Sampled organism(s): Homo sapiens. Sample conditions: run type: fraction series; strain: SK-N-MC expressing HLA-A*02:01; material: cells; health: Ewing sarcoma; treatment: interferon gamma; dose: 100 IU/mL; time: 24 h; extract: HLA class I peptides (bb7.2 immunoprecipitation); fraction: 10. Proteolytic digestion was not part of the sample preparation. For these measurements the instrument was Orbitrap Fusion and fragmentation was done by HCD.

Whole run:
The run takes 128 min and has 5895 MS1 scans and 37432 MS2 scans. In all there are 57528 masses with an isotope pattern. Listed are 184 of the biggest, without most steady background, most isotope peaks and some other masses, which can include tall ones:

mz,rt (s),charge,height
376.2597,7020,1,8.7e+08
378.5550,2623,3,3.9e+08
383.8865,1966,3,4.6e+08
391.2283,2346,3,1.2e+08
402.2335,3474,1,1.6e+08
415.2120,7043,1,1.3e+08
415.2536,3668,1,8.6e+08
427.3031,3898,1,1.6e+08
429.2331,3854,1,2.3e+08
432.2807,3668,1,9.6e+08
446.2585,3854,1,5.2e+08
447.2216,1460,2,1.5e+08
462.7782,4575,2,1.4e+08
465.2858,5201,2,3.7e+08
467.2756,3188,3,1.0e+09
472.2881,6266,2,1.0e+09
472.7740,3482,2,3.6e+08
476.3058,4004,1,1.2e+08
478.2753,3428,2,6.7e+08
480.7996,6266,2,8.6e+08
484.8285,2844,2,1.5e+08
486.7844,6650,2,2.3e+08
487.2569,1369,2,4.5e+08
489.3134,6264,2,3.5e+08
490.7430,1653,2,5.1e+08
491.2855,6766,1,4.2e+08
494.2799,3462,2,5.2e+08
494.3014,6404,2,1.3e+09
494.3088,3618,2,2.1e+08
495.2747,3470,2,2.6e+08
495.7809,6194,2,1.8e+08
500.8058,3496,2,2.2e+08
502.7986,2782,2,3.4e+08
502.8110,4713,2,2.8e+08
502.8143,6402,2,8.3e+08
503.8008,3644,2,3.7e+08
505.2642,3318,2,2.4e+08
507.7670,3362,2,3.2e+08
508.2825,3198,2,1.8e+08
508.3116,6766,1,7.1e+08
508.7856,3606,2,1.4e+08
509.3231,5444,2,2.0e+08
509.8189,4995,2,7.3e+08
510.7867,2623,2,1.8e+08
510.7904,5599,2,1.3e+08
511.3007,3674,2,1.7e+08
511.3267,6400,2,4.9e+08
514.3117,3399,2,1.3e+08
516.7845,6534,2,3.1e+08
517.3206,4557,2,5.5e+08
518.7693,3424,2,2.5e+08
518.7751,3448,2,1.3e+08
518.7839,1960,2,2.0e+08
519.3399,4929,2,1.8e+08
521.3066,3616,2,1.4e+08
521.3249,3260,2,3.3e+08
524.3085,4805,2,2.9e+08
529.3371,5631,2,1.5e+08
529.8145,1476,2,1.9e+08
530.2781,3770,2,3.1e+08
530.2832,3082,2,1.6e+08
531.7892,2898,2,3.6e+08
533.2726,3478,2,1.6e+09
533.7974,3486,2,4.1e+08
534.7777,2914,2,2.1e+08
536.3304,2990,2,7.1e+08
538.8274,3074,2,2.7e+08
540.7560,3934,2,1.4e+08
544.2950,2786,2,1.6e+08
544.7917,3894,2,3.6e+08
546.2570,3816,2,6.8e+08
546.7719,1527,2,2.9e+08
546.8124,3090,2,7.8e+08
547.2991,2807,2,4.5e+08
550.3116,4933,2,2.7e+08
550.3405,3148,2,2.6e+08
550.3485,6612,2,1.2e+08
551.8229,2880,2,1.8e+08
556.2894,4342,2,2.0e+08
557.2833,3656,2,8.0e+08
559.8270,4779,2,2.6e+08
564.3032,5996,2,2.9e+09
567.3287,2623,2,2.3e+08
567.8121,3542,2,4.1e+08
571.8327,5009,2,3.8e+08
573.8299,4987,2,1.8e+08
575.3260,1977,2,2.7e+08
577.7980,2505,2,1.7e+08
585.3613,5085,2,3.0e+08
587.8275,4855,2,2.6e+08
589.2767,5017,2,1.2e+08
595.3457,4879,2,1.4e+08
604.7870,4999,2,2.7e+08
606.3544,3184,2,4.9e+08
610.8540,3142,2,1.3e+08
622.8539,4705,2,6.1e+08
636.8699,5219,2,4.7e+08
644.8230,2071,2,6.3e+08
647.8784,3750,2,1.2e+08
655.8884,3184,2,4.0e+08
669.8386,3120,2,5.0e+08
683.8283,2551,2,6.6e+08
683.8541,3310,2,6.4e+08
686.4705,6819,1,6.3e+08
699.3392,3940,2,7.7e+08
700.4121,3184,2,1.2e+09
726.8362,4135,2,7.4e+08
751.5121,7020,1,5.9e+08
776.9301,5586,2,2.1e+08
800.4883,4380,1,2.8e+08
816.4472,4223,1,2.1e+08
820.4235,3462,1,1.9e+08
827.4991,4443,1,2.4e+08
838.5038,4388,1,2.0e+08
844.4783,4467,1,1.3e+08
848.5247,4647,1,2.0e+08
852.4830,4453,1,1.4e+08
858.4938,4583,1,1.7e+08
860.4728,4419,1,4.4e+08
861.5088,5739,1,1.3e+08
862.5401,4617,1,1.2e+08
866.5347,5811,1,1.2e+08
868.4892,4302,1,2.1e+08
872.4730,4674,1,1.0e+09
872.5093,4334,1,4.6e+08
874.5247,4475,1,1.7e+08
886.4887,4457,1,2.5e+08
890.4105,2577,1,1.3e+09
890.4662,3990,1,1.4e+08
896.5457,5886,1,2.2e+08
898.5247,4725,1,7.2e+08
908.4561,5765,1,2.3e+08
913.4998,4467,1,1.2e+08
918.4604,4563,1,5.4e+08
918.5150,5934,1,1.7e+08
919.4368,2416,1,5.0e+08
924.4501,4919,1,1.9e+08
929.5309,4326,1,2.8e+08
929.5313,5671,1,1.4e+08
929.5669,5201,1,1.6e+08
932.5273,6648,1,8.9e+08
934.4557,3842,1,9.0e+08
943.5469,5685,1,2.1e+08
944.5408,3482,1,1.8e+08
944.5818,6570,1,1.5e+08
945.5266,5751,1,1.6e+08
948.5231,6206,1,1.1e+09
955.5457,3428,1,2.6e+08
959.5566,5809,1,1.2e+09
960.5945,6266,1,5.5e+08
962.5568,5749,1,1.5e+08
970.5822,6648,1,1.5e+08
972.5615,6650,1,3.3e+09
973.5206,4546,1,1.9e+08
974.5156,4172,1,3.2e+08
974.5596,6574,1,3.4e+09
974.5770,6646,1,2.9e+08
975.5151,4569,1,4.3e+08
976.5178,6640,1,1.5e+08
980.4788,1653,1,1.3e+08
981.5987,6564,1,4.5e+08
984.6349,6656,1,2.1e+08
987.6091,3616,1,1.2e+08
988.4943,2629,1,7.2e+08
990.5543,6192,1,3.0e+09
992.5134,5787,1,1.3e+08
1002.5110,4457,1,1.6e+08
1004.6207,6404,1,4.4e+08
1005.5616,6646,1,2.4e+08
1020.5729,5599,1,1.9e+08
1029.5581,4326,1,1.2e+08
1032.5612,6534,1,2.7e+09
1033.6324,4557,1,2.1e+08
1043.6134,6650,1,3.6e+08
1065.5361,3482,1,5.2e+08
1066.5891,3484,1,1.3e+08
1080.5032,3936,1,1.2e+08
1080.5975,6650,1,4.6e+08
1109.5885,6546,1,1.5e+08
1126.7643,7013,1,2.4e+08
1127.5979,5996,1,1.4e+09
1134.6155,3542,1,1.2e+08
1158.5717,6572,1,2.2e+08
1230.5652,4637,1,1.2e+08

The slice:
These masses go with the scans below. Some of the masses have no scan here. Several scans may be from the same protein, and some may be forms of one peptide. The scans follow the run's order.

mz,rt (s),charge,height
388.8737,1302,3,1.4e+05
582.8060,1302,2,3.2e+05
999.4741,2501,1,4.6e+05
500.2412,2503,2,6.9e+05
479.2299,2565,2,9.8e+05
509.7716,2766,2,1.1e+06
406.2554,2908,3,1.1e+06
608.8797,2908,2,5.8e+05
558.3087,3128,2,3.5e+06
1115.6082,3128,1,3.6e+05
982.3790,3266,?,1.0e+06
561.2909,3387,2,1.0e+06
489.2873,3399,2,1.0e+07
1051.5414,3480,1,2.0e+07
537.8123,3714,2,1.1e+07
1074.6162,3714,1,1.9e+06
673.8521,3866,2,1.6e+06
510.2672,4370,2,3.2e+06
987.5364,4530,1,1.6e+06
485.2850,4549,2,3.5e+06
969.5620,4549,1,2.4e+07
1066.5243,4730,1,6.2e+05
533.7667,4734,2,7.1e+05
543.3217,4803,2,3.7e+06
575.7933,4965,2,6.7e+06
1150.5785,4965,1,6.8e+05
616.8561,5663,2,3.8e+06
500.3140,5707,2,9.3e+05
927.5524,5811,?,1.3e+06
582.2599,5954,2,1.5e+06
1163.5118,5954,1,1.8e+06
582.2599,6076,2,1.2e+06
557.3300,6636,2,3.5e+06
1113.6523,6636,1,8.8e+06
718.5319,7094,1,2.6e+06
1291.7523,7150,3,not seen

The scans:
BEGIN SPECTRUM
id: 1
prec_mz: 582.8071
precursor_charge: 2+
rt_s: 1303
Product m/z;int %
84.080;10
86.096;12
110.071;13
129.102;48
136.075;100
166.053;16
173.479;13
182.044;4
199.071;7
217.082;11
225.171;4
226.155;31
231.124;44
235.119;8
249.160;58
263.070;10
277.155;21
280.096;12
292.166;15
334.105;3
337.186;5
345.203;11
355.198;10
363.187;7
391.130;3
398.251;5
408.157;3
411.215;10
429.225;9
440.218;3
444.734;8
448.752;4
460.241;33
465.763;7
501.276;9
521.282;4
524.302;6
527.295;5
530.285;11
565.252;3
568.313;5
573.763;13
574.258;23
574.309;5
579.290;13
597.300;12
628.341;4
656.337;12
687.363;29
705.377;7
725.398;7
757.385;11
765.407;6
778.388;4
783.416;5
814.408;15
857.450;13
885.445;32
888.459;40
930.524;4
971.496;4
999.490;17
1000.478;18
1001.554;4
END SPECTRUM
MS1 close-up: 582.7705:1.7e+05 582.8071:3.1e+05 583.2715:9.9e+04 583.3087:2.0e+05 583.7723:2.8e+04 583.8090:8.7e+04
Candidate: YLYKHPKES
Probability: 0.99
Other contenders: nothing close
Source protein: Protein IWS1 homolog (IWS1, Q96ST2)
Peak annotations:
imm K-NH3: 84.080
imm L/I: 86.096
imm H: 110.071
imm Y: 136.075
y2-H2O: 217.082
internal PK: 226.155
internal HP: 235.119
a2: 249.160
b2: 277.155
internal YK: 292.166
internal PKE-H2O: 337.186
internal PKE: 355.198
y3: 363.187
internal YKH: 429.225
b3: 440.218
y7²⁺: 444.734
y4: 460.241
b7²⁺: 465.763
y8²⁺: 501.276
b8-H2O²⁺: 521.282
b8²⁺: 530.285
b4: 568.313
y5-H2O: 579.290
y5: 597.300
b5-H2O: 687.363
b5: 705.377
y6: 725.398
y7: 888.459
b7: 930.524

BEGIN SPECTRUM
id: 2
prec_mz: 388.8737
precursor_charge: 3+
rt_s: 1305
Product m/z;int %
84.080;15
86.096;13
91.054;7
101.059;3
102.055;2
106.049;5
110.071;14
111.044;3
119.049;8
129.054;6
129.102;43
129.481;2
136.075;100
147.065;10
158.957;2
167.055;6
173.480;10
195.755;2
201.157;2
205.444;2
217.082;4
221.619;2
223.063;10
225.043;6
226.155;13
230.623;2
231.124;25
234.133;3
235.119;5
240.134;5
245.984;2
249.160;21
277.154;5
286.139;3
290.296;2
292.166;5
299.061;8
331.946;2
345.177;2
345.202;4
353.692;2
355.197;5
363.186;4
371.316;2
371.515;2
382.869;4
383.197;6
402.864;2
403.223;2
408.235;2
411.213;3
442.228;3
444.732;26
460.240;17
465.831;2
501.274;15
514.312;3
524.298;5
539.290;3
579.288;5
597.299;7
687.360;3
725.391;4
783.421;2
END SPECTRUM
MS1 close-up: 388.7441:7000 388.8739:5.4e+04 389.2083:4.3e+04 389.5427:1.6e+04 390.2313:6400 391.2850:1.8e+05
Same neutral mass as scan 1, at another charge and at about the same time. The peaks in common include scan 1's b2, y3, y4, y5, y6, y7²⁺ and y8²⁺.
Candidate: YLYKHPKES
Probability: 0.99
Other contenders: nothing close
Source protein: Protein IWS1 homolog (IWS1, Q96ST2)
Peak annotations:
imm K-NH3: 84.080
imm L/I: 86.096
imm E: 102.055
y1: 106.049
imm H: 110.071
imm Y: 136.075
y2-H2O: 217.082
y4-H2O²⁺: 221.619
internal PK: 226.155
y4²⁺: 230.623
internal HP: 235.119
a2: 249.160
b2: 277.154
internal YK: 292.166
y3-H2O: 345.177
internal PKE: 355.197
y3: 363.186
p-H2O³⁺: 382.869
p-NH3³⁺: 383.197
y4-H2O: 442.228
y7²⁺: 444.732
y4: 460.240
y8²⁺: 501.274
y5-H2O: 579.288
y5: 597.299
b5-H2O: 687.360
y6: 725.391

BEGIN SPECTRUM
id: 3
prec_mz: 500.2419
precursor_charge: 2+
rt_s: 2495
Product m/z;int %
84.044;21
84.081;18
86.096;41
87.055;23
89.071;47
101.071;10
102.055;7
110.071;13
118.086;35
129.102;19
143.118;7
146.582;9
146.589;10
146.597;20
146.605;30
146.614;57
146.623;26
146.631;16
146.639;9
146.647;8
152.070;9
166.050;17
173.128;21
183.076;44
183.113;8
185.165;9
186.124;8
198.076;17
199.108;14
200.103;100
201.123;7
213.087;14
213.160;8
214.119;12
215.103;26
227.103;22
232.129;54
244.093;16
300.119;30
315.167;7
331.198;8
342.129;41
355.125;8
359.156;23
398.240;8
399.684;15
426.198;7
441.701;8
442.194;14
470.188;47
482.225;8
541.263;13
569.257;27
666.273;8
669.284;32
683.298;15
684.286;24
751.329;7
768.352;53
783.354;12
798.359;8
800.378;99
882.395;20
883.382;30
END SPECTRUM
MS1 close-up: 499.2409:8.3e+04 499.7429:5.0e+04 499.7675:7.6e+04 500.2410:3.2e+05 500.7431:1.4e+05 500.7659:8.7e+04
Candidate: AQPEDQVNV
Probability: 0.99
Other contenders: nothing close
Source protein: T cell receptor alpha variable 3 (TRAV3, A0A0B4J244)
Peak annotations:
imm E-H2O: 84.044
imm N: 87.055
imm Q: 101.071
imm E: 102.055
y1: 118.086
b2-NH3: 183.076
b2: 200.103
y2-H2O: 214.119
y2-NH3: 215.103
y2: 232.129
y3: 331.198
internal PED: 342.129
b4: 426.198
internal QPED: 470.188
internal PEDQV: 569.257
b6: 669.284
internal PEDQVN: 683.298
b7-NH3: 751.329
b7: 768.352
y7-NH3: 783.354
y7: 800.378
b8: 882.395

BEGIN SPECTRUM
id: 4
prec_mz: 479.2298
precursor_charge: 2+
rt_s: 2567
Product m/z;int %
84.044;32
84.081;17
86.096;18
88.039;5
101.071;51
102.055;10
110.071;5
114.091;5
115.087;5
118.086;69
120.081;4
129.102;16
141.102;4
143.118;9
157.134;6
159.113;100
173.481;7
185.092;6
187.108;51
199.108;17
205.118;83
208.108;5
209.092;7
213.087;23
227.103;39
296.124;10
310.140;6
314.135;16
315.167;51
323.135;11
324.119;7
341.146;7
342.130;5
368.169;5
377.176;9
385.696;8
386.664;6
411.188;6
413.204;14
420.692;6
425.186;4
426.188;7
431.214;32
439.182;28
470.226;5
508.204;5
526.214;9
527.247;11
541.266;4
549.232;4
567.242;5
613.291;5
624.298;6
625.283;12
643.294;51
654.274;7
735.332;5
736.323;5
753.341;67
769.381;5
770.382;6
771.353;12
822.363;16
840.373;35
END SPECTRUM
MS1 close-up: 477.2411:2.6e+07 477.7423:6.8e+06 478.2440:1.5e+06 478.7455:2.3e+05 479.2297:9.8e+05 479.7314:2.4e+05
Candidate: SVQPDPESV
Probability: 0.99
Other contenders: nothing close
Source protein: SEC23-interacting protein (SEC23IP, Q9Y6Y8)
Peak annotations:
imm E-H2O: 84.044
imm D: 88.039
imm Q: 101.071
imm E: 102.055
y1: 118.086
a2: 159.113
internal PD-CO: 185.092
b2: 187.108
internal PE-CO: 199.108
y2: 205.118
internal PE-H2O: 209.092
internal PD: 213.087
internal PE: 227.103
internal PES-H2O: 296.124
internal PDP: 310.140
internal PES: 314.135
b3: 315.167
internal DPE-H2O: 324.119
internal QPD: 341.146
internal DPE: 342.130
y4-H2O: 413.204
y4: 431.214
internal PDPE: 439.182
p-H2O²⁺: 470.226
internal PDPES: 526.214
b5: 527.247
b6: 624.298
y6-H2O: 625.283
y6: 643.294
b7-H2O: 735.332
b7: 753.341
y7: 771.353
b8-H2O: 822.363
b8: 840.373

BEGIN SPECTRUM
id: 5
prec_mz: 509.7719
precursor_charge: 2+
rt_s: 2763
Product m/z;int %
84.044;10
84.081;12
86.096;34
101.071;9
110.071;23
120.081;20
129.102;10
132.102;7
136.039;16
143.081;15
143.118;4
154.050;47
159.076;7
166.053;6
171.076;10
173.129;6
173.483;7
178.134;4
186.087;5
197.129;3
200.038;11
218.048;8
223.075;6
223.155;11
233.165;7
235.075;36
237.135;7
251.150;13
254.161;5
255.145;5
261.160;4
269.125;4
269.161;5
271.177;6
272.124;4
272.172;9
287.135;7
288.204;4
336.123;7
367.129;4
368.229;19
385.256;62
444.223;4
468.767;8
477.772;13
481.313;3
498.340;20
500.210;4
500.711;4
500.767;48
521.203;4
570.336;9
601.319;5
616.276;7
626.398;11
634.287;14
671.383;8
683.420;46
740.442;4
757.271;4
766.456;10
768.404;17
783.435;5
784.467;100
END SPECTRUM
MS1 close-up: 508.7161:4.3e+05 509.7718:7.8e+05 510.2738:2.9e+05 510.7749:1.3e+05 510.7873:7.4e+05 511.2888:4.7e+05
Candidate: SM(+15.99)TGQIPRL
Probability: 0.99
Other contenders: nothing close
Source protein: Cytidine and dCMP deaminase domain-containing protein 1 (CDADC1, Q9BWV3)
Peak annotations:
imm Q-NH3: 84.044
imm L/I: 86.096
imm Q: 101.071
y1: 132.102
internal TG: 159.076
b2-CH4SO: 171.076
internal GQ: 186.087
b2: 235.075
internal PR: 254.161
internal TGQ-H2O: 269.125
y2-NH3: 271.177
b3-CH4SO: 272.124
internal TGQ: 287.135
y2: 288.204
b3: 336.123
y3-NH3: 368.229
y3: 385.256
b8²⁺: 444.223
p-CH4SO²⁺: 477.772
y4-NH3: 481.313
y4: 498.340
p-H2O²⁺: 500.767
b5: 521.203
b6-H2O: 616.276
y5: 626.398
b6: 634.287
y6: 683.420
y7-H2O: 766.456
y7: 784.467

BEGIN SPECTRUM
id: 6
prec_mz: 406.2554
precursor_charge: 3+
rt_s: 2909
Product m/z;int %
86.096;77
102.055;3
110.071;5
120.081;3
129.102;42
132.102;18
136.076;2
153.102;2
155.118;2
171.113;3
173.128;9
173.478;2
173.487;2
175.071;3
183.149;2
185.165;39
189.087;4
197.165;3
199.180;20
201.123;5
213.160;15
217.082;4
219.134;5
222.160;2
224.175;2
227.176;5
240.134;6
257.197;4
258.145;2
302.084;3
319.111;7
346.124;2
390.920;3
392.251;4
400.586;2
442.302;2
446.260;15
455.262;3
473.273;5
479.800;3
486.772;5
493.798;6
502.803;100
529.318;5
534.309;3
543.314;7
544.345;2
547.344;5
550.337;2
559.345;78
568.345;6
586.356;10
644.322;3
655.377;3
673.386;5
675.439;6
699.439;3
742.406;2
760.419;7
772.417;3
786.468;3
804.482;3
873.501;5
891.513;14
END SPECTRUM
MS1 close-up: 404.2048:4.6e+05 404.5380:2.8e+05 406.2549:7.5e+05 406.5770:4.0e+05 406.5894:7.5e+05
Candidate: VLLSEKKISSI
Probability: 0.99
Other contenders: nothing close
Source protein: 60 kDa heat shock protein, mitochondrial (HSPD1, P10809)
Peak annotations:
imm L/I: 86.096
imm E: 102.055
y1: 132.102
internal SS: 175.071
a2: 185.165
internal SE-CO: 189.087
internal LL-CO: 199.180
y2-H2O: 201.123
b2: 213.160
internal SE: 217.082
y2: 219.134
internal LL: 227.176
internal EK-H2O: 240.134
internal KK: 257.197
internal EK: 258.145
y8²⁺: 446.260
internal SEKK: 473.273
y9-H2O²⁺: 493.798
y9²⁺: 502.803
y5: 547.344
y10-H2O²⁺: 550.337
y10²⁺: 559.345
y6: 675.439
y7-H2O: 786.468
y7: 804.482
y8-H2O: 873.501
y8: 891.513

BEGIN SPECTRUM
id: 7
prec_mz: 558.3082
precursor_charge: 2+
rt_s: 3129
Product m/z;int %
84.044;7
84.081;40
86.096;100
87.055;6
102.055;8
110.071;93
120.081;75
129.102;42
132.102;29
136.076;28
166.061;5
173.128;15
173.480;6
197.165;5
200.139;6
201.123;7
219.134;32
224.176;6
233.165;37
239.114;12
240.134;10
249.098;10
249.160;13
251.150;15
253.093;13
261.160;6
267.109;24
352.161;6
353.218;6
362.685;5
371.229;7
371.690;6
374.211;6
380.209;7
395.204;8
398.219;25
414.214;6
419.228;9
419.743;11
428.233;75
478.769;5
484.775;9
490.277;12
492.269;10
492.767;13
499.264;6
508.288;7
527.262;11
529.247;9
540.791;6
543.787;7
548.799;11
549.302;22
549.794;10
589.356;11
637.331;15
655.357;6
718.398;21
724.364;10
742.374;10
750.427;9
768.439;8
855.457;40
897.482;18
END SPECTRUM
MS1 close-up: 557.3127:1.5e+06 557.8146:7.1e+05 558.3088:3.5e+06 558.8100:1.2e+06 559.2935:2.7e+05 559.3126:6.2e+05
Candidate: FLHEKLESL
Probability: 0.99
Other contenders: nothing close
Source protein: Ras GTPase-activating protein 1 (RASA1, P20936)
Peak annotations:
imm E-H2O: 84.044
imm K-NH3: 84.081
imm L/I: 86.096
imm E: 102.055
imm H: 110.071
imm F: 120.081
y1: 132.102
y2-H2O: 201.123
y2: 219.134
a2: 233.165
internal HE-CO: 239.114
internal HE-H2O: 249.098
internal LH: 251.150
b2: 261.160
internal HE: 267.109
internal EKL-H2O: 353.218
internal EKL: 371.229
b3-H2O: 380.209
internal HEK: 395.204
b3: 398.219
y7-H2O²⁺: 419.228
y7²⁺: 428.233
y8²⁺: 484.775
a4: 499.264
internal LHEK: 508.288
b4: 527.262
p-H2O²⁺: 549.302
p-NH3²⁺: 549.794
y5: 589.356
b5: 655.357
y6: 718.398
b6-H2O: 750.427
b6: 768.439
y7: 855.457
b7: 897.482

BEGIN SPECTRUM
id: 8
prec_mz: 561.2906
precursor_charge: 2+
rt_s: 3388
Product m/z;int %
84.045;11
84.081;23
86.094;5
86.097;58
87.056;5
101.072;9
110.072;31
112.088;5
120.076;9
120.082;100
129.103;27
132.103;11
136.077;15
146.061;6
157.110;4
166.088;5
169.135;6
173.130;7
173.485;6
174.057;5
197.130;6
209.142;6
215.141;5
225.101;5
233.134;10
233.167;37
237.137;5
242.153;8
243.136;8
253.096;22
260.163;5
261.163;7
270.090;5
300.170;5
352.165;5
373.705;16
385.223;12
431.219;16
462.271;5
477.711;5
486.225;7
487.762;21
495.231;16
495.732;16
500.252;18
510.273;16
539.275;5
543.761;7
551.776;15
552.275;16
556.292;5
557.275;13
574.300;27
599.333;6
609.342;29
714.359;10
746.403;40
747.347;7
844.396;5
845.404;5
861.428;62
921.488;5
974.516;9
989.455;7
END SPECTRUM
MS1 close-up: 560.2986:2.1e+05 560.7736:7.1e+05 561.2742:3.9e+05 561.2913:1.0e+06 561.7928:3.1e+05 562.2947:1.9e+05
Candidate: FLDHVRTSF
Probability: 0.99
Other contenders: nothing close
Source protein: Unconventional myosin-Ic (MYO1C, O00159)
Peak annotations:
imm L/I: 86.097
imm H: 110.072
imm R-NH3: 112.088
imm F: 120.082
y1: 166.088
internal HV-CO: 209.142
internal DH-CO: 225.101
a2: 233.167
internal HV: 237.137
internal DH: 253.096
b2: 261.163
internal DHV: 352.165
y6²⁺: 373.705
y7²⁺: 431.219
y8²⁺: 487.762
y4: 510.273
y5: 609.342
y6: 746.403
y7-NH3: 844.396
y7-NH3+i: 845.404
y7: 861.428
y8: 974.516

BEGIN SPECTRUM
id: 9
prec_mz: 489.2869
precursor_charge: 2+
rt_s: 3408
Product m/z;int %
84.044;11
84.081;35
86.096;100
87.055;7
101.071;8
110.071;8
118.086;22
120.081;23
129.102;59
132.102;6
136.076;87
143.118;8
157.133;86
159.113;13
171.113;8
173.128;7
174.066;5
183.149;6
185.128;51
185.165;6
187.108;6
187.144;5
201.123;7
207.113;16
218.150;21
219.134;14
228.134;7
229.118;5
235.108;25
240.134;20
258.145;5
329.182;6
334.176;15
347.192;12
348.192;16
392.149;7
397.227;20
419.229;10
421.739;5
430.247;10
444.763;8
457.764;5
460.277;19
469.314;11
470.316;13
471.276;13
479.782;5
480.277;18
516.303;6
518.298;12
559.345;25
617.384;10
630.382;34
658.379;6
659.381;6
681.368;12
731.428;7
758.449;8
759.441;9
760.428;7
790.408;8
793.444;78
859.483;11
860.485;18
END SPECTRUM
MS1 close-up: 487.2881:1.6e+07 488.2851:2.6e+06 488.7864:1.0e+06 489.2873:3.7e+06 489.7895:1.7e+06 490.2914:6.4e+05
Candidate: ALYAVIEKA
Probability: 0.99
Other contenders: nothing close
Source protein: Phosphatidylinositol 4,5-bisphosphate 3-kinase catalytic subunit delta isoform (PIK3CD, O00329)
Peak annotations:
imm E-H2O: 84.044
imm K-NH3: 84.081
imm L/I: 86.096
imm Y: 136.076
internal AV-CO: 143.118
a2: 157.133
internal AV: 171.113
b2: 185.128
y2-NH3: 201.123
internal YA-CO: 207.113
y2: 218.150
internal YA: 235.108
internal EK-H2O: 240.134
internal EK: 258.145
y3-H2O: 329.182
internal YAV: 334.176
y3: 347.192
b3: 348.192
y7²⁺: 397.227
b4: 419.229
b8²⁺: 444.763
y4: 460.277
p-H2O²⁺: 480.277
b5: 518.298
y5: 559.345
y6: 630.382
b7: 760.428
y7: 793.444

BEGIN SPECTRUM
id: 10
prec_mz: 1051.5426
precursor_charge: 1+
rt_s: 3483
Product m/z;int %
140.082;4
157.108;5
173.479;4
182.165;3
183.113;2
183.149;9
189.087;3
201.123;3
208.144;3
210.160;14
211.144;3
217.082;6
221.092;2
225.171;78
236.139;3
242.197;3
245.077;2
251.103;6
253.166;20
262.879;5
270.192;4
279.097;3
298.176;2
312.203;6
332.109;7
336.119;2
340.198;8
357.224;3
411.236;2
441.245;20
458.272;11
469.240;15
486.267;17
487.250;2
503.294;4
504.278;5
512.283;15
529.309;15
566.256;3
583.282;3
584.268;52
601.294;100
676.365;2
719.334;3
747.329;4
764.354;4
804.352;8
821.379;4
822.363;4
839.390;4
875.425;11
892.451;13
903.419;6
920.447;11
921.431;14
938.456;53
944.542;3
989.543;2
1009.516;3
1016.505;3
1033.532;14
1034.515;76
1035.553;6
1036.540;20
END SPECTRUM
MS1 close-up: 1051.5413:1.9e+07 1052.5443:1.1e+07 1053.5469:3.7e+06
Candidate: RLSEDYGVL
Probability: 0.99
Other contenders: nothing close
Source protein: Peroxiredoxin-2 (PRDX2, P32119)
Peak annotations:
internal LS-H2O: 183.113
internal SE-CO: 189.087
internal LS: 201.123
internal SE: 217.082
internal YG: 221.092
a2: 242.197
internal ED: 245.077
internal DY-CO: 251.103
b2: 270.192
internal DY: 279.097
internal SED: 332.109
internal DYG: 336.119
b3: 357.224
a4: 458.272
b4-NH3: 469.240
b4: 486.267
b5-H2O: 583.282
b5-NH3: 584.268
b5: 601.294
b6-NH3: 747.329
b6: 764.354
b7-NH3: 804.352
b7: 821.379
a8: 892.451
b8-NH3: 903.419
b8: 920.447
p-H2O: 1033.532
p-NH3: 1034.515

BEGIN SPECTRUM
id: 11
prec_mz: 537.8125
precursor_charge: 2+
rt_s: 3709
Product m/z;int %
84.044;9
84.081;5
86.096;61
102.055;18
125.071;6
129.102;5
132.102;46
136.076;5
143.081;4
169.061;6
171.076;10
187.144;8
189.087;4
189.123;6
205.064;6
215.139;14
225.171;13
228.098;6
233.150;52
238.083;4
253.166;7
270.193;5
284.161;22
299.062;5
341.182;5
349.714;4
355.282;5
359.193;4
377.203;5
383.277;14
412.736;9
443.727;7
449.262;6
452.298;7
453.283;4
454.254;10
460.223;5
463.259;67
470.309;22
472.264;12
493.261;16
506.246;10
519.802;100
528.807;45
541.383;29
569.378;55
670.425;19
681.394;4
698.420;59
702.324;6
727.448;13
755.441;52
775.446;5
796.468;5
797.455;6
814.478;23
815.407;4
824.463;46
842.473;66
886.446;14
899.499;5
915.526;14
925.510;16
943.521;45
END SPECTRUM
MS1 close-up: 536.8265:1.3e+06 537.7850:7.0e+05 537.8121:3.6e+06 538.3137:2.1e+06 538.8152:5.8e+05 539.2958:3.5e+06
Candidate: RLLSVEGSTL
Probability: 0.99
Other contenders: nothing close
Source protein: Unconventional myosin-Ic (MYO1C, O00159)
Peak annotations:
imm E-H2O: 84.044
imm L/I: 86.096
imm E: 102.055
y1: 132.102
internal ST-H2O: 171.076
internal ST: 189.087
y2-H2O: 215.139
y2: 233.150
b2-NH3: 253.166
b2: 270.193
b6²⁺: 349.714
a3: 355.282
y4-H2O: 359.193
y4: 377.203
b3: 383.277
b8-H2O²⁺: 412.736
b4-H2O: 452.298
b4-NH3: 453.283
b9-H2O²⁺: 463.259
b4: 470.309
b9²⁺: 472.264
y5: 506.246
p-H2O²⁺: 528.807
a5: 541.383
b5: 569.378
a6: 670.425
b6-NH3: 681.394
b6: 698.420
a7: 727.448
b7: 755.441
a8: 814.478
b8-H2O: 824.463
b8: 842.473
a9: 915.526
b9-H2O: 925.510
b9: 943.521

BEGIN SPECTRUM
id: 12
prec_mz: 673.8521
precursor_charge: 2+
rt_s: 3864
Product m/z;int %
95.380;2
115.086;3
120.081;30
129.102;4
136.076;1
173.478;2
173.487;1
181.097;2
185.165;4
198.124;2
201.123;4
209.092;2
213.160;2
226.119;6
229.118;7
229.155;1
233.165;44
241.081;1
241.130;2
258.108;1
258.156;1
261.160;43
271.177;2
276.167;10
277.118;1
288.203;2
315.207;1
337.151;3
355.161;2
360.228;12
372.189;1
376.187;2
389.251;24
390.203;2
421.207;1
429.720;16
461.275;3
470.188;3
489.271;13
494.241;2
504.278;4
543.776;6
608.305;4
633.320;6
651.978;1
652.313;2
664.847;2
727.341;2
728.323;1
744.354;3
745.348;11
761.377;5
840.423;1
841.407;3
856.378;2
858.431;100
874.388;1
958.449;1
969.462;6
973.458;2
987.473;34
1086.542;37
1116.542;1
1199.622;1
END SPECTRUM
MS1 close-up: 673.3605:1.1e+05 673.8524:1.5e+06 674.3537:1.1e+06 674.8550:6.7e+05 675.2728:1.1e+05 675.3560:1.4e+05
Candidate: FLVEPQEDTRL
Probability: 0.99
Other contenders: nothing close
Source protein: Ubiquitin carboxyl-terminal hydrolase 11 (USP11, P51784)
Peak annotations:
imm F: 120.081
internal LV-CO: 185.165
internal PQ-CO: 198.124
internal VE-CO: 201.123
internal LV: 213.160
internal PQ: 226.119
internal VE: 229.118
a2: 233.165
internal QE: 258.108
internal TR: 258.156
b2: 261.160
y2-NH3: 271.177
y2: 288.203
internal EPQ-H2O: 337.151
internal EPQ: 355.161
b3: 360.228
y6-H2O²⁺: 372.189
y3: 389.251
y7-NH3²⁺: 421.207
y7²⁺: 429.720
a4: 461.275
internal PQED: 470.188
b4: 489.271
y8²⁺: 494.241
y4: 504.278
y9²⁺: 543.776
b10²⁺: 608.305
y5: 633.320
p-H2O²⁺: 664.847
internal PQEDTR: 727.341
y6-NH3: 744.354
y6: 761.377
y7-H2O: 840.423
y7-NH3: 841.407
y7: 858.431
b8: 958.449
y8-H2O: 969.462
y8: 987.473
y9: 1086.542
y10: 1199.622

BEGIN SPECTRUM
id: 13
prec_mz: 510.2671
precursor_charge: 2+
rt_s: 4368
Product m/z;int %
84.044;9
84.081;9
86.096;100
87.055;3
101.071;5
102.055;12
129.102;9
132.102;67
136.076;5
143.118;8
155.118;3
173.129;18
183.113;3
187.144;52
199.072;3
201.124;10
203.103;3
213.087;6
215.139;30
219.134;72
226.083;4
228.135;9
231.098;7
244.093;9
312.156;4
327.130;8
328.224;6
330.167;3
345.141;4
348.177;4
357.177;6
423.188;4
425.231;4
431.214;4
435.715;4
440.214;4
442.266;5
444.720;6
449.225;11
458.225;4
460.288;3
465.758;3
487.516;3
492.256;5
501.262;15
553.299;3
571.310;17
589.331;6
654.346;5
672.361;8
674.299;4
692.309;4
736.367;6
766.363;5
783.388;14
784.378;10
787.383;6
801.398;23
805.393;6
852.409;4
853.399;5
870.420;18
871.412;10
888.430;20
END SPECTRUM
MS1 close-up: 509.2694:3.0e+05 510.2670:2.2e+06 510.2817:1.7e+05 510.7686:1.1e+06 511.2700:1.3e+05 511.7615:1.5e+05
Candidate: TLLNETESL
Probability: 0.99
Other contenders: nothing close
Source protein: Metastasis-associated protein MTA1 (MTA1, Q13330)
Peak annotations:
imm E-H2O: 84.044
imm L/I: 86.096
imm N: 87.055
imm E: 102.055
y1: 132.102
a2: 187.144
y2-H2O: 201.124
internal ET-CO: 203.103
internal ET-H2O: 213.087
b2: 215.139
y2: 219.134
internal NE-H2O: 226.083
internal LN: 228.135
internal ET: 231.098
internal NE: 244.093
internal NET-H2O: 327.130
b3: 328.224
y3-H2O: 330.167
internal NET: 345.141
y3: 348.177
internal LNE: 357.177
y4-H2O: 431.214
b4: 442.266
y4: 449.225
internal LNET: 458.225
p-H2O²⁺: 501.262
b5-H2O: 553.299
b5: 571.310
b6-H2O: 654.346
b6: 672.361
y6-H2O: 674.299
y6: 692.309
b7-H2O: 783.388
b7-NH3: 784.378
y7-H2O: 787.383
b7: 801.398
y7: 805.393
b8-H2O: 870.420
b8-NH3: 871.412
b8: 888.430

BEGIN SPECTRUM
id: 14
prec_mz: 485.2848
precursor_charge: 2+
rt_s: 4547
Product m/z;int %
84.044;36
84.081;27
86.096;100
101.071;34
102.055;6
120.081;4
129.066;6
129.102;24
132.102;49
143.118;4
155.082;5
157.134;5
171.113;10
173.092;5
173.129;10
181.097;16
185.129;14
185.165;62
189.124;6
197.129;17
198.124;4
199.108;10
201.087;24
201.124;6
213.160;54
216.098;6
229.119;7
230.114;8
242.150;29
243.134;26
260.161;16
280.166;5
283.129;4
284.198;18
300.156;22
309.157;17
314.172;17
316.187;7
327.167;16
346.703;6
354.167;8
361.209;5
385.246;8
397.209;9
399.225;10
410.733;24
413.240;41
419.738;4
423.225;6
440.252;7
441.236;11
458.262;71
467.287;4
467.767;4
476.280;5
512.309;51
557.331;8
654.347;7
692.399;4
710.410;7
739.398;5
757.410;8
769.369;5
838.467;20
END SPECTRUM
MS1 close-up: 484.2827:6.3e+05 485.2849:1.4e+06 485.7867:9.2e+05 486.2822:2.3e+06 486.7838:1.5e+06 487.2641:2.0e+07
Candidate: VLAEVPTQL
Probability: 0.99
Other contenders: nothing close
Source protein: Copine-1 (CPNE1, Q99829)
Peak annotations:
imm E-H2O: 84.044
imm L/I: 86.096
imm Q: 101.071
imm E: 102.055
y1: 132.102
internal LA-CO: 157.134
internal PT-CO: 171.113
internal AE-CO: 173.092
internal PT-H2O: 181.097
internal LA: 185.129
a2: 185.165
internal VP: 197.129
internal PT: 199.108
internal AE: 201.087
internal EV-CO: 201.124
b2: 213.160
internal EV: 229.119
internal TQ: 230.114
y2-H2O: 242.150
y2-NH3: 243.134
y2: 260.161
b3: 284.198
internal AEV: 300.156
internal PTQ-H2O: 309.157
internal LAE: 314.172
internal PTQ: 327.167
y3: 361.209
a4: 385.246
internal AEVP: 397.209
b4: 413.240
y4-H2O: 440.252
y4-NH3: 441.236
y4: 458.262
p-H2O²⁺: 476.280
b5: 512.309
y5: 557.331
b7-H2O: 692.399
b7: 710.410
y7-H2O: 739.398
y7: 757.410
b8: 838.467

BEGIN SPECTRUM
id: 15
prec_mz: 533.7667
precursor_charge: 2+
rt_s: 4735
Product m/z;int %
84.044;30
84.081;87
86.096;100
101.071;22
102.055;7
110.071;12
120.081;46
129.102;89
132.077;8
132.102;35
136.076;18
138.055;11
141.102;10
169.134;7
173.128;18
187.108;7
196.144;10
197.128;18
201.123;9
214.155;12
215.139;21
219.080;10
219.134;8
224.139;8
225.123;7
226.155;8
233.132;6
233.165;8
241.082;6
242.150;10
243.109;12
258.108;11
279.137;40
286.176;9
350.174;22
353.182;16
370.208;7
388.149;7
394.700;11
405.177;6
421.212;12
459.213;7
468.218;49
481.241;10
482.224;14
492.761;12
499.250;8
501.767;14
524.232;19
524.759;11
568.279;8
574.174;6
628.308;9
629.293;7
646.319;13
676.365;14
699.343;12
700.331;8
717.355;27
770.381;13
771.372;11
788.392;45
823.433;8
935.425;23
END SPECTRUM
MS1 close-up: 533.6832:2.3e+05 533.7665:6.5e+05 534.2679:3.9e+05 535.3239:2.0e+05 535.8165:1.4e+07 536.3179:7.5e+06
Candidate: QLQEFAAM(+15.99)L
Probability: 0.99
Other contenders: nothing close
Source protein: COP9 signalosome complex subunit 4 (COPS4, Q9BT78)
Peak annotations:
imm E-H2O: 84.044
imm L/I: 86.096
a1: 101.071
imm E: 102.055
imm F: 120.081
y1: 132.102
a2: 214.155
y2-CH4SO: 215.139
internal AM(+15.99): 219.080
b2-H2O: 224.139
b2-NH3: 225.123
b2: 242.150
internal QE: 258.108
y2: 279.137
y3-CH4SO: 286.176
y3: 350.174
b3-NH3: 353.182
b3: 370.208
internal QEF: 405.177
y4: 421.212
b4-H2O: 481.241
b4-NH3: 482.224
b4: 499.250
p-CH4SO²⁺: 501.767
p-H2O²⁺: 524.759
y5: 568.279
b5-H2O: 628.308
b5-NH3: 629.293
b5: 646.319
b6-H2O: 699.343
b6-NH3: 700.331
b6: 717.355
b7-H2O: 770.381
b7-NH3: 771.372
b7: 788.392
b8: 935.425

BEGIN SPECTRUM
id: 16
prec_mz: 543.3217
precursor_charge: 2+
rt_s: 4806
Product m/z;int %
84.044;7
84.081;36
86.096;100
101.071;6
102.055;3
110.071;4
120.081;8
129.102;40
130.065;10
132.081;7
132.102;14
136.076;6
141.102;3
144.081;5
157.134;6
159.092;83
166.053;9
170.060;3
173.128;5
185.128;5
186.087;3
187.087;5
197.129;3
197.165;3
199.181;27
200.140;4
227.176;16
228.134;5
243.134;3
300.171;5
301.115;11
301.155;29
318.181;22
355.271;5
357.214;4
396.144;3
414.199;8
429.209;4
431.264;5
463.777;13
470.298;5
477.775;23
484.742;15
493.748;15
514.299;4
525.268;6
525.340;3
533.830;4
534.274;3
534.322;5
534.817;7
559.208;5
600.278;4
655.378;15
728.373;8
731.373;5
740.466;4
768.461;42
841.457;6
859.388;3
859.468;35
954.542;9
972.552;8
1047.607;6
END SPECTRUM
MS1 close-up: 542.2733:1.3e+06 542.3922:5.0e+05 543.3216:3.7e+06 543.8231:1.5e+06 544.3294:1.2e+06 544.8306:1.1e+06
Candidate: LLKDGQLWL
Probability: 0.99
Other contenders: nothing close
Source protein: Ubiquitin carboxyl-terminal hydrolase 9X (USP9X, Q93008) (or a close relative)
Peak annotations:
imm Q-NH3: 84.044
imm K-NH3: 84.081
imm L/I: 86.096
imm Q: 101.071
y1: 132.102
imm W: 159.092
internal GQ: 186.087
a2: 199.181
b2: 227.176
y2-H2O: 300.171
internal DGQ: 301.115
y2: 318.181
b3: 355.271
internal LKD: 357.214
internal DGQL: 414.199
internal KDGQ: 429.209
y3: 431.264
b4: 470.298
b8²⁺: 477.775
p-H2O²⁺: 534.322
b6: 655.378
y6: 731.373
a7: 740.466
b7: 768.461
y7-H2O: 841.457
y7: 859.468
b8: 954.542
y8: 972.552

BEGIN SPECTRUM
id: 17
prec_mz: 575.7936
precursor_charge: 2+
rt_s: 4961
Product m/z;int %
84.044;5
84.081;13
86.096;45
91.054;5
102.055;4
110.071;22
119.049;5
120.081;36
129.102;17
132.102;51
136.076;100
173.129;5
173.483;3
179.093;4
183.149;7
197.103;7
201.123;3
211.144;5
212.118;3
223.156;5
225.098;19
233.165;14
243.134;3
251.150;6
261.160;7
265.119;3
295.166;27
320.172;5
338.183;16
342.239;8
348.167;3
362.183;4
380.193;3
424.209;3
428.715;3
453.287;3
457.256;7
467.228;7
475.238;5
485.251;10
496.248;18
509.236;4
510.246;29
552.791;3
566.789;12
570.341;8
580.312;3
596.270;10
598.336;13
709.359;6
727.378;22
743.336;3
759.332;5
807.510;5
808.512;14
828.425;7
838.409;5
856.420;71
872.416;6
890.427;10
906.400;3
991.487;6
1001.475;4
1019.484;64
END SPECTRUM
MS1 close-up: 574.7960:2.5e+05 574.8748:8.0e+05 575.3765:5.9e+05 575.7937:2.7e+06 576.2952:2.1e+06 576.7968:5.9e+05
Candidate: FLSHLEEYL
Probability: 0.99
Other contenders: nothing close
Source protein: Activity-regulated cytoskeleton-associated protein (ARC, Q7LC44)
Peak annotations:
imm E-H2O: 84.044
imm L/I: 86.096
imm E: 102.055
imm H: 110.071
imm F: 120.081
y1: 132.102
imm Y: 136.076
internal LS-CO: 173.129
internal SH-CO: 197.103
internal LS: 201.123
internal HL-CO: 223.156
internal SH: 225.098
a2: 233.165
internal LE: 243.134
internal HL: 251.150
b2: 261.160
y2: 295.166
internal LSH-H2O: 320.172
internal LSH: 338.183
internal HLE-H2O: 362.183
internal HLE: 380.193
y3: 424.209
b7²⁺: 428.715
a4: 457.256
internal SHLE: 467.228
b4: 485.251
internal HLEE: 509.236
b8²⁺: 510.246
p-H2O²⁺: 566.789
a5: 570.341
b5: 598.336
b6: 727.378
a7: 828.425
b7-H2O: 838.409
b7: 856.420
y7-H2O: 872.416
y7: 890.427
a8: 991.487
b8-H2O: 1001.475
b8: 1019.484

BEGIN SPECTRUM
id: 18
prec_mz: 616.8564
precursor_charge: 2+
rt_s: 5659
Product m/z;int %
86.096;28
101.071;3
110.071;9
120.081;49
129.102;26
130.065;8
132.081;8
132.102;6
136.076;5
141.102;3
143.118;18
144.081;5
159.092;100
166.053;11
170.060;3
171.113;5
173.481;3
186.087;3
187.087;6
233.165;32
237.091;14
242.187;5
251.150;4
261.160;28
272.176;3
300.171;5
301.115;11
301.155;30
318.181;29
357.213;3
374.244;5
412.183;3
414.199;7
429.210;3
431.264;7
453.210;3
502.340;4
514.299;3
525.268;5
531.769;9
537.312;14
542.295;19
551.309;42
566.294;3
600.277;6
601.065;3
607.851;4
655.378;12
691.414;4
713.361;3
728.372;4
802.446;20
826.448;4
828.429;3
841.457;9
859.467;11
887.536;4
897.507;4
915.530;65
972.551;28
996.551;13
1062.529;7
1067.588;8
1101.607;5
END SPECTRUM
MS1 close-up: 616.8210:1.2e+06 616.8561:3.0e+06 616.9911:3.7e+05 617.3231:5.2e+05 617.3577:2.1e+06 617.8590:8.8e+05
Compared with scan 16, this peptide measures about 147.07 Da heavier. Recurring here: that scan's y1, y2, y3, y7 and y8. Shifted by that mass: that scan's b2 to 374.244 (b3 here), b3 to 502.340 (b4 here), b6 to 802.446 (b7 here), b7 to 915.530 (b8 here), b8 to 1101.607 (b9 here).
Candidate: FLLKDGQLWL
Probability: 0.99
Other contenders: nothing close
Source protein: Ubiquitin carboxyl-terminal hydrolase 9X (USP9X, Q93008) (or a close relative)
Peak annotations:
imm L/I: 86.096
imm Q: 101.071
imm F: 120.081
y1: 132.102
imm W: 159.092
internal GQ: 186.087
a2: 233.165
internal LK: 242.187
b2: 261.160
y2-H2O: 300.171
internal DGQ: 301.115
y2: 318.181
internal LKD: 357.213
b3: 374.244
internal DGQL: 414.199
internal KDGQ: 429.210
y3: 431.264
b4: 502.340
y4-NH3: 542.295
b9²⁺: 551.309
p-H2O²⁺: 607.851
y6-H2O: 713.361
b7: 802.446
y7-H2O: 841.457
y7: 859.467
a8: 887.536
b8: 915.530
y8: 972.551
b9: 1101.607
Probably mixed in: GIFSDIHLLAM(+15.99) (2+, m/z 616.82): y1 166.053, b2 171.113, y2 237.091, y7 828.429, b9 996.551, y9 1062.529, b10 1067.588

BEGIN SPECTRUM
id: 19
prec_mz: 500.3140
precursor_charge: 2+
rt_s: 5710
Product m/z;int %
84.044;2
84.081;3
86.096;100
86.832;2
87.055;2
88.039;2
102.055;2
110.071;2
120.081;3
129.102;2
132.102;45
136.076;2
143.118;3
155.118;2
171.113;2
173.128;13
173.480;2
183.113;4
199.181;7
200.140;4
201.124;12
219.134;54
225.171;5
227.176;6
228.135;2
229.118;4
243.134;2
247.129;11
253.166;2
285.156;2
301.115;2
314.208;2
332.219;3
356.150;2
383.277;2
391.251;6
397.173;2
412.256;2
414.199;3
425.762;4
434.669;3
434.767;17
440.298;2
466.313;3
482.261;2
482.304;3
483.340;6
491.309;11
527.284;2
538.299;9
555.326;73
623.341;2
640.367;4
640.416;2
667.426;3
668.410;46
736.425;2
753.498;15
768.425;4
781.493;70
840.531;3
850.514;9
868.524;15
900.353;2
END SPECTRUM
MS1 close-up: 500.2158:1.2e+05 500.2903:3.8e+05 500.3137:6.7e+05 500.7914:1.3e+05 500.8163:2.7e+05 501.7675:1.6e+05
Candidate: RLLGDILSL
Probability: 0.85
Other contenders: AVRLDLISI [0.15]
The fragments do not clearly separate these candidates.
Source protein: Mitochondrial carrier homolog 2 (MTCH2, Q9Y6C9)
Peak annotations for the leading candidate:
imm L/I: 86.096
imm D: 88.039
y1: 132.102
internal LG-CO: 143.118
internal LG: 171.113
internal LL-CO: 199.181
y2-H2O: 201.124
y2: 219.134
internal LL: 227.176
internal DI: 229.118
b2-NH3: 253.166
y3-H2O: 314.208
y3: 332.219
b3: 383.277
b7²⁺: 391.251
b8-H2O²⁺: 425.762
b8²⁺: 434.767
b4: 440.298
p-H2O²⁺: 491.309
b5-NH3: 538.299
b5: 555.326
a6: 640.416
b6: 668.410
a7: 753.498
b7: 781.493
a8: 840.531
b8-H2O: 850.514
b8: 868.524

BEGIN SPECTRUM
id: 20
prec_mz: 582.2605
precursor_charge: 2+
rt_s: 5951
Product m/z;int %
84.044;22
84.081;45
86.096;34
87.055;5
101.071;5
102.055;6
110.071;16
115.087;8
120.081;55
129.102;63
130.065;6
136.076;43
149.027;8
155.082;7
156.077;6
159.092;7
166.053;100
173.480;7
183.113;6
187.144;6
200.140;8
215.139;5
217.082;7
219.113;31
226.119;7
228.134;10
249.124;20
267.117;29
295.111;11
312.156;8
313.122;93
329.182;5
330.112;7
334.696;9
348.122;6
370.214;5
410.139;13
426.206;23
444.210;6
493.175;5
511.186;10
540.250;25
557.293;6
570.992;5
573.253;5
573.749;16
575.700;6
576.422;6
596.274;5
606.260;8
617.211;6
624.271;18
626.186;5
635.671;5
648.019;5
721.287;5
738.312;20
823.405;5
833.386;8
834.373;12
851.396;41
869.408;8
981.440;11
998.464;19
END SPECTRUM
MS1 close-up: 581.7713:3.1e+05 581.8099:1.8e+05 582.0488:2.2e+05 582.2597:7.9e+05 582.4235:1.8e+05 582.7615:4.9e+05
Candidate: YMDTLNIFM(+15.99)
Probability: 0.99
Other contenders: nothing close
Source protein: Growth hormone-inducible transmembrane protein (GHITM, Q9H3K2)
Peak annotations:
imm L/I: 86.096
imm N: 87.055
y1-CH4SO: 102.055
imm F: 120.081
imm Y: 136.076
y1: 166.053
internal TL-CO: 187.144
internal LN-CO: 200.140
internal TL: 215.139
internal DT: 217.082
internal LN: 228.134
y2-CH4SO: 249.124
a2: 267.117
b2: 295.111
y2: 313.122
internal TLN: 329.182
internal MDT-H2O: 330.112
internal MDT: 348.122
b3: 410.139
y3: 426.206
internal DTLN: 444.210
b4-H2O: 493.175
b4: 511.186
y4: 540.250
p-H2O²⁺: 573.253
p-NH3²⁺: 573.749
a5: 596.274
b5-H2O: 606.260
b5: 624.271
b6-NH3: 721.287
b6: 738.312
a7: 823.405
b7-H2O: 833.386
b7-NH3: 834.373
b7: 851.396
y7: 869.408
b8-NH3: 981.440
b8: 998.464

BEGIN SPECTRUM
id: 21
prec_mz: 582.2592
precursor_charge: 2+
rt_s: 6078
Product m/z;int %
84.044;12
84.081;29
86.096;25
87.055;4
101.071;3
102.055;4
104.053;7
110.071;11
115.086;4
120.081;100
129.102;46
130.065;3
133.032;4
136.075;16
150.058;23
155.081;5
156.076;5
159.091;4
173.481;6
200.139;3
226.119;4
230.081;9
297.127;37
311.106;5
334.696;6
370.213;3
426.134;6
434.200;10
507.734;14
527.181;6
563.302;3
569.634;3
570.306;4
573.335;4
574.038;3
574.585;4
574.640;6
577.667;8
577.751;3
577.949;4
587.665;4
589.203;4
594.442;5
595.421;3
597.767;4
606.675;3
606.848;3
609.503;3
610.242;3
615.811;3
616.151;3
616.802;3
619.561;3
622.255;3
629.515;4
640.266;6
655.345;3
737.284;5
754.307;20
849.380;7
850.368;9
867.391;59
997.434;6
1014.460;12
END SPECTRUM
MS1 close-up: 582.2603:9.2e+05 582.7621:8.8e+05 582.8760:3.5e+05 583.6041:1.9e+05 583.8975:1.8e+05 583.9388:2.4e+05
Candidate: YM(+15.99)DTLNIFM
Probability: 0.99
Other contenders: nothing close
Source protein: Growth hormone-inducible transmembrane protein (GHITM, Q9H3K2)
Peak annotations:
imm L/I: 86.096
imm N: 87.055
imm M: 104.053
imm F: 120.081
imm Y: 136.075
y1: 150.058
y2: 297.127
b2: 311.106
b3: 426.134
b4: 527.181
b5-H2O: 622.255
b5: 640.266
b6-NH3: 737.284
b6: 754.307
b7-H2O: 849.380
b7-NH3: 850.368
b7: 867.391
b8-NH3: 997.434
b8: 1014.460

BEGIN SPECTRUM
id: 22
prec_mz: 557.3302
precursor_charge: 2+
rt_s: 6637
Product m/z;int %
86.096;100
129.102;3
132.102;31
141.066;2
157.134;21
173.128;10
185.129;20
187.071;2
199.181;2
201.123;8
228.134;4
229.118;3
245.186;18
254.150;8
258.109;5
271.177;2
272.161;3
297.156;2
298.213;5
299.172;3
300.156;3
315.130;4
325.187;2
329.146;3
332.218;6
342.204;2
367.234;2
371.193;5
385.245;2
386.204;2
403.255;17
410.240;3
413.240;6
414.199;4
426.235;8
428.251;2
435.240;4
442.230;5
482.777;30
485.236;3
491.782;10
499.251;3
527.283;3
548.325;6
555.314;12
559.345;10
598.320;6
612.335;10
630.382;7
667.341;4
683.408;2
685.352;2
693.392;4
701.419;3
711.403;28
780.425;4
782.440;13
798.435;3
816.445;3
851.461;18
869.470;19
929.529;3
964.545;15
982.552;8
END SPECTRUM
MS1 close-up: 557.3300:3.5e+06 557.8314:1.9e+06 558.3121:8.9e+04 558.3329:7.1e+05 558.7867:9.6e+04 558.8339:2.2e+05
Candidate: ALLDAAGVASLL
Probability: 0.99
Other contenders: nothing close
Source protein: 60 kDa heat shock protein, mitochondrial (HSPD1, P10809)
Peak annotations:
imm L/I: 86.096
y1: 132.102
a2: 157.134
internal SL-CO: 173.128
b2: 185.129
internal DA: 187.071
internal SL: 201.123
internal AGV: 228.134
internal LD: 229.118
y2: 245.186
internal ASL-H2O: 254.150
internal DAA: 258.109
internal ASL: 272.161
b3: 298.213
internal AAGV: 299.172
internal LDA: 300.156
internal DAAG: 315.130
y3: 332.218
internal LLD: 342.204
internal LDAA: 371.193
y4-H2O: 385.245
y4: 403.255
b4: 413.240
p-H2O²⁺: 548.325
b6: 555.314
y6: 559.345
b7: 612.335
y7: 630.382
y8-H2O: 683.408
b8-H2O: 693.392
y8: 701.419
b8: 711.403
b9: 782.440
y9-H2O: 798.435
y9: 816.445
b10-H2O: 851.461
b10: 869.470
y10: 929.529
b11-H2O: 964.545
b11: 982.552

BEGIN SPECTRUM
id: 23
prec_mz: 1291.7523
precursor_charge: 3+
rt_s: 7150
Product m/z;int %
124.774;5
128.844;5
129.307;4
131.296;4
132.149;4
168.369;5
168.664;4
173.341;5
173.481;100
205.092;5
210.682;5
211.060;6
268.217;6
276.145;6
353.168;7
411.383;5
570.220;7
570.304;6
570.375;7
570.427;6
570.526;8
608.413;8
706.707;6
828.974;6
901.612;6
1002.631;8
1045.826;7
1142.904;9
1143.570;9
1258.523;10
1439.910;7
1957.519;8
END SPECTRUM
Candidate: no reliable match

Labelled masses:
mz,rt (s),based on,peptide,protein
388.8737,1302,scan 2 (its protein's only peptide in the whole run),YLYKHPKES,IWS1 (rests on one peptide)
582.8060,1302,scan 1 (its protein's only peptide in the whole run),YLYKHPKES,IWS1 (rests on one peptide)
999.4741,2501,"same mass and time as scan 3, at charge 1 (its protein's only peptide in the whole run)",AQPEDQVNV,TRAV3 (rests on one peptide)
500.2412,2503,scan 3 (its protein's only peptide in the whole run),AQPEDQVNV,TRAV3 (rests on one peptide)
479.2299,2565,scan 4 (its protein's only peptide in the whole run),SVQPDPESV,SEC23IP (rests on one peptide)
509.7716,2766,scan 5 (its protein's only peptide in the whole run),SM(+15.99)TGQIPRL,CDADC1 (rests on one peptide)
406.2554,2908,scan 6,VLLSEKKISSI,HSPD1
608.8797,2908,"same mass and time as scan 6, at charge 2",VLLSEKKISSI,HSPD1
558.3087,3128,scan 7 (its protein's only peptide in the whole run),FLHEKLESL,RASA1 (rests on one peptide)
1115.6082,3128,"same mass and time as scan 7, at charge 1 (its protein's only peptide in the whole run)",FLHEKLESL,RASA1 (rests on one peptide)
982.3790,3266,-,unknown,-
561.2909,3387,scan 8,FLDHVRTSF,MYO1C
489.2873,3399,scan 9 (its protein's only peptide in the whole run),ALYAVIEKA,PIK3CD (rests on one peptide)
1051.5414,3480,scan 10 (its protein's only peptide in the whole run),RLSEDYGVL,PRDX2 (rests on one peptide)
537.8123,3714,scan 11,RLLSVEGSTL,MYO1C
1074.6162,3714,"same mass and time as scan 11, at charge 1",RLLSVEGSTL,MYO1C
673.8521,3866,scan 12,FLVEPQEDTRL,USP11
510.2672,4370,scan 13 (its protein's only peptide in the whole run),TLLNETESL,MTA1 (rests on one peptide)
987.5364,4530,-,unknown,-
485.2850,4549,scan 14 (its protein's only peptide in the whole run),VLAEVPTQL,CPNE1 (rests on one peptide)
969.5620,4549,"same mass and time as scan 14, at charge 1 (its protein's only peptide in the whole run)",VLAEVPTQL,CPNE1 (rests on one peptide)
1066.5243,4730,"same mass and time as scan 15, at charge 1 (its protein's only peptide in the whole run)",QLQEFAAM(+15.99)L,COPS4 (rests on one peptide)
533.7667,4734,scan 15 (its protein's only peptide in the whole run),QLQEFAAM(+15.99)L,COPS4 (rests on one peptide)
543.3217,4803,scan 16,LLKDGQLWL,USP9X (or a close relative)
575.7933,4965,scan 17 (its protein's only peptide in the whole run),FLSHLEEYL,ARC (rests on one peptide)
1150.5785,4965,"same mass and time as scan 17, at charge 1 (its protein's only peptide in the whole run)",FLSHLEEYL,ARC (rests on one peptide)
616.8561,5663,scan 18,FLLKDGQLWL,USP9X (or a close relative)
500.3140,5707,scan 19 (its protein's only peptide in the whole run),RLLGDILSL,MTCH2 (rests on one peptide)
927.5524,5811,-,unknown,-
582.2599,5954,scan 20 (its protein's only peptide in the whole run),YMDTLNIFM(+15.99),GHITM (rests on one peptide)
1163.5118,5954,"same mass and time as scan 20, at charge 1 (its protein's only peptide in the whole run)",YMDTLNIFM(+15.99),GHITM (rests on one peptide)
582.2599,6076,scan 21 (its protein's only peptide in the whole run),YM(+15.99)DTLNIFM,GHITM (rests on one peptide)
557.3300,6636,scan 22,ALLDAAGVASLL,HSPD1
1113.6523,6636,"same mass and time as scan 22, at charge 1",ALLDAAGVASLL,HSPD1
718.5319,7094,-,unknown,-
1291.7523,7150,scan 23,unknown,-

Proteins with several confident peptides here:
- Scans 6 and 22: 2 peptides of 60 kDa heat shock protein, mitochondrial (HSPD1, P10809). These scans cover residues 244-254 and 528-539 of its 573 residues.
- Scans 8 and 11: 2 peptides of Unconventional myosin-Ic (MYO1C, O00159). These scans cover residues 340-349 and 808-816 of its 1063 residues.
- Scans 16 and 18: 2 peptides of Ubiquitin carboxyl-terminal hydrolase 9X (USP9X, Q93008). These scans cover residues 663-672 of its 2554 residues. Each could also come from a close relative.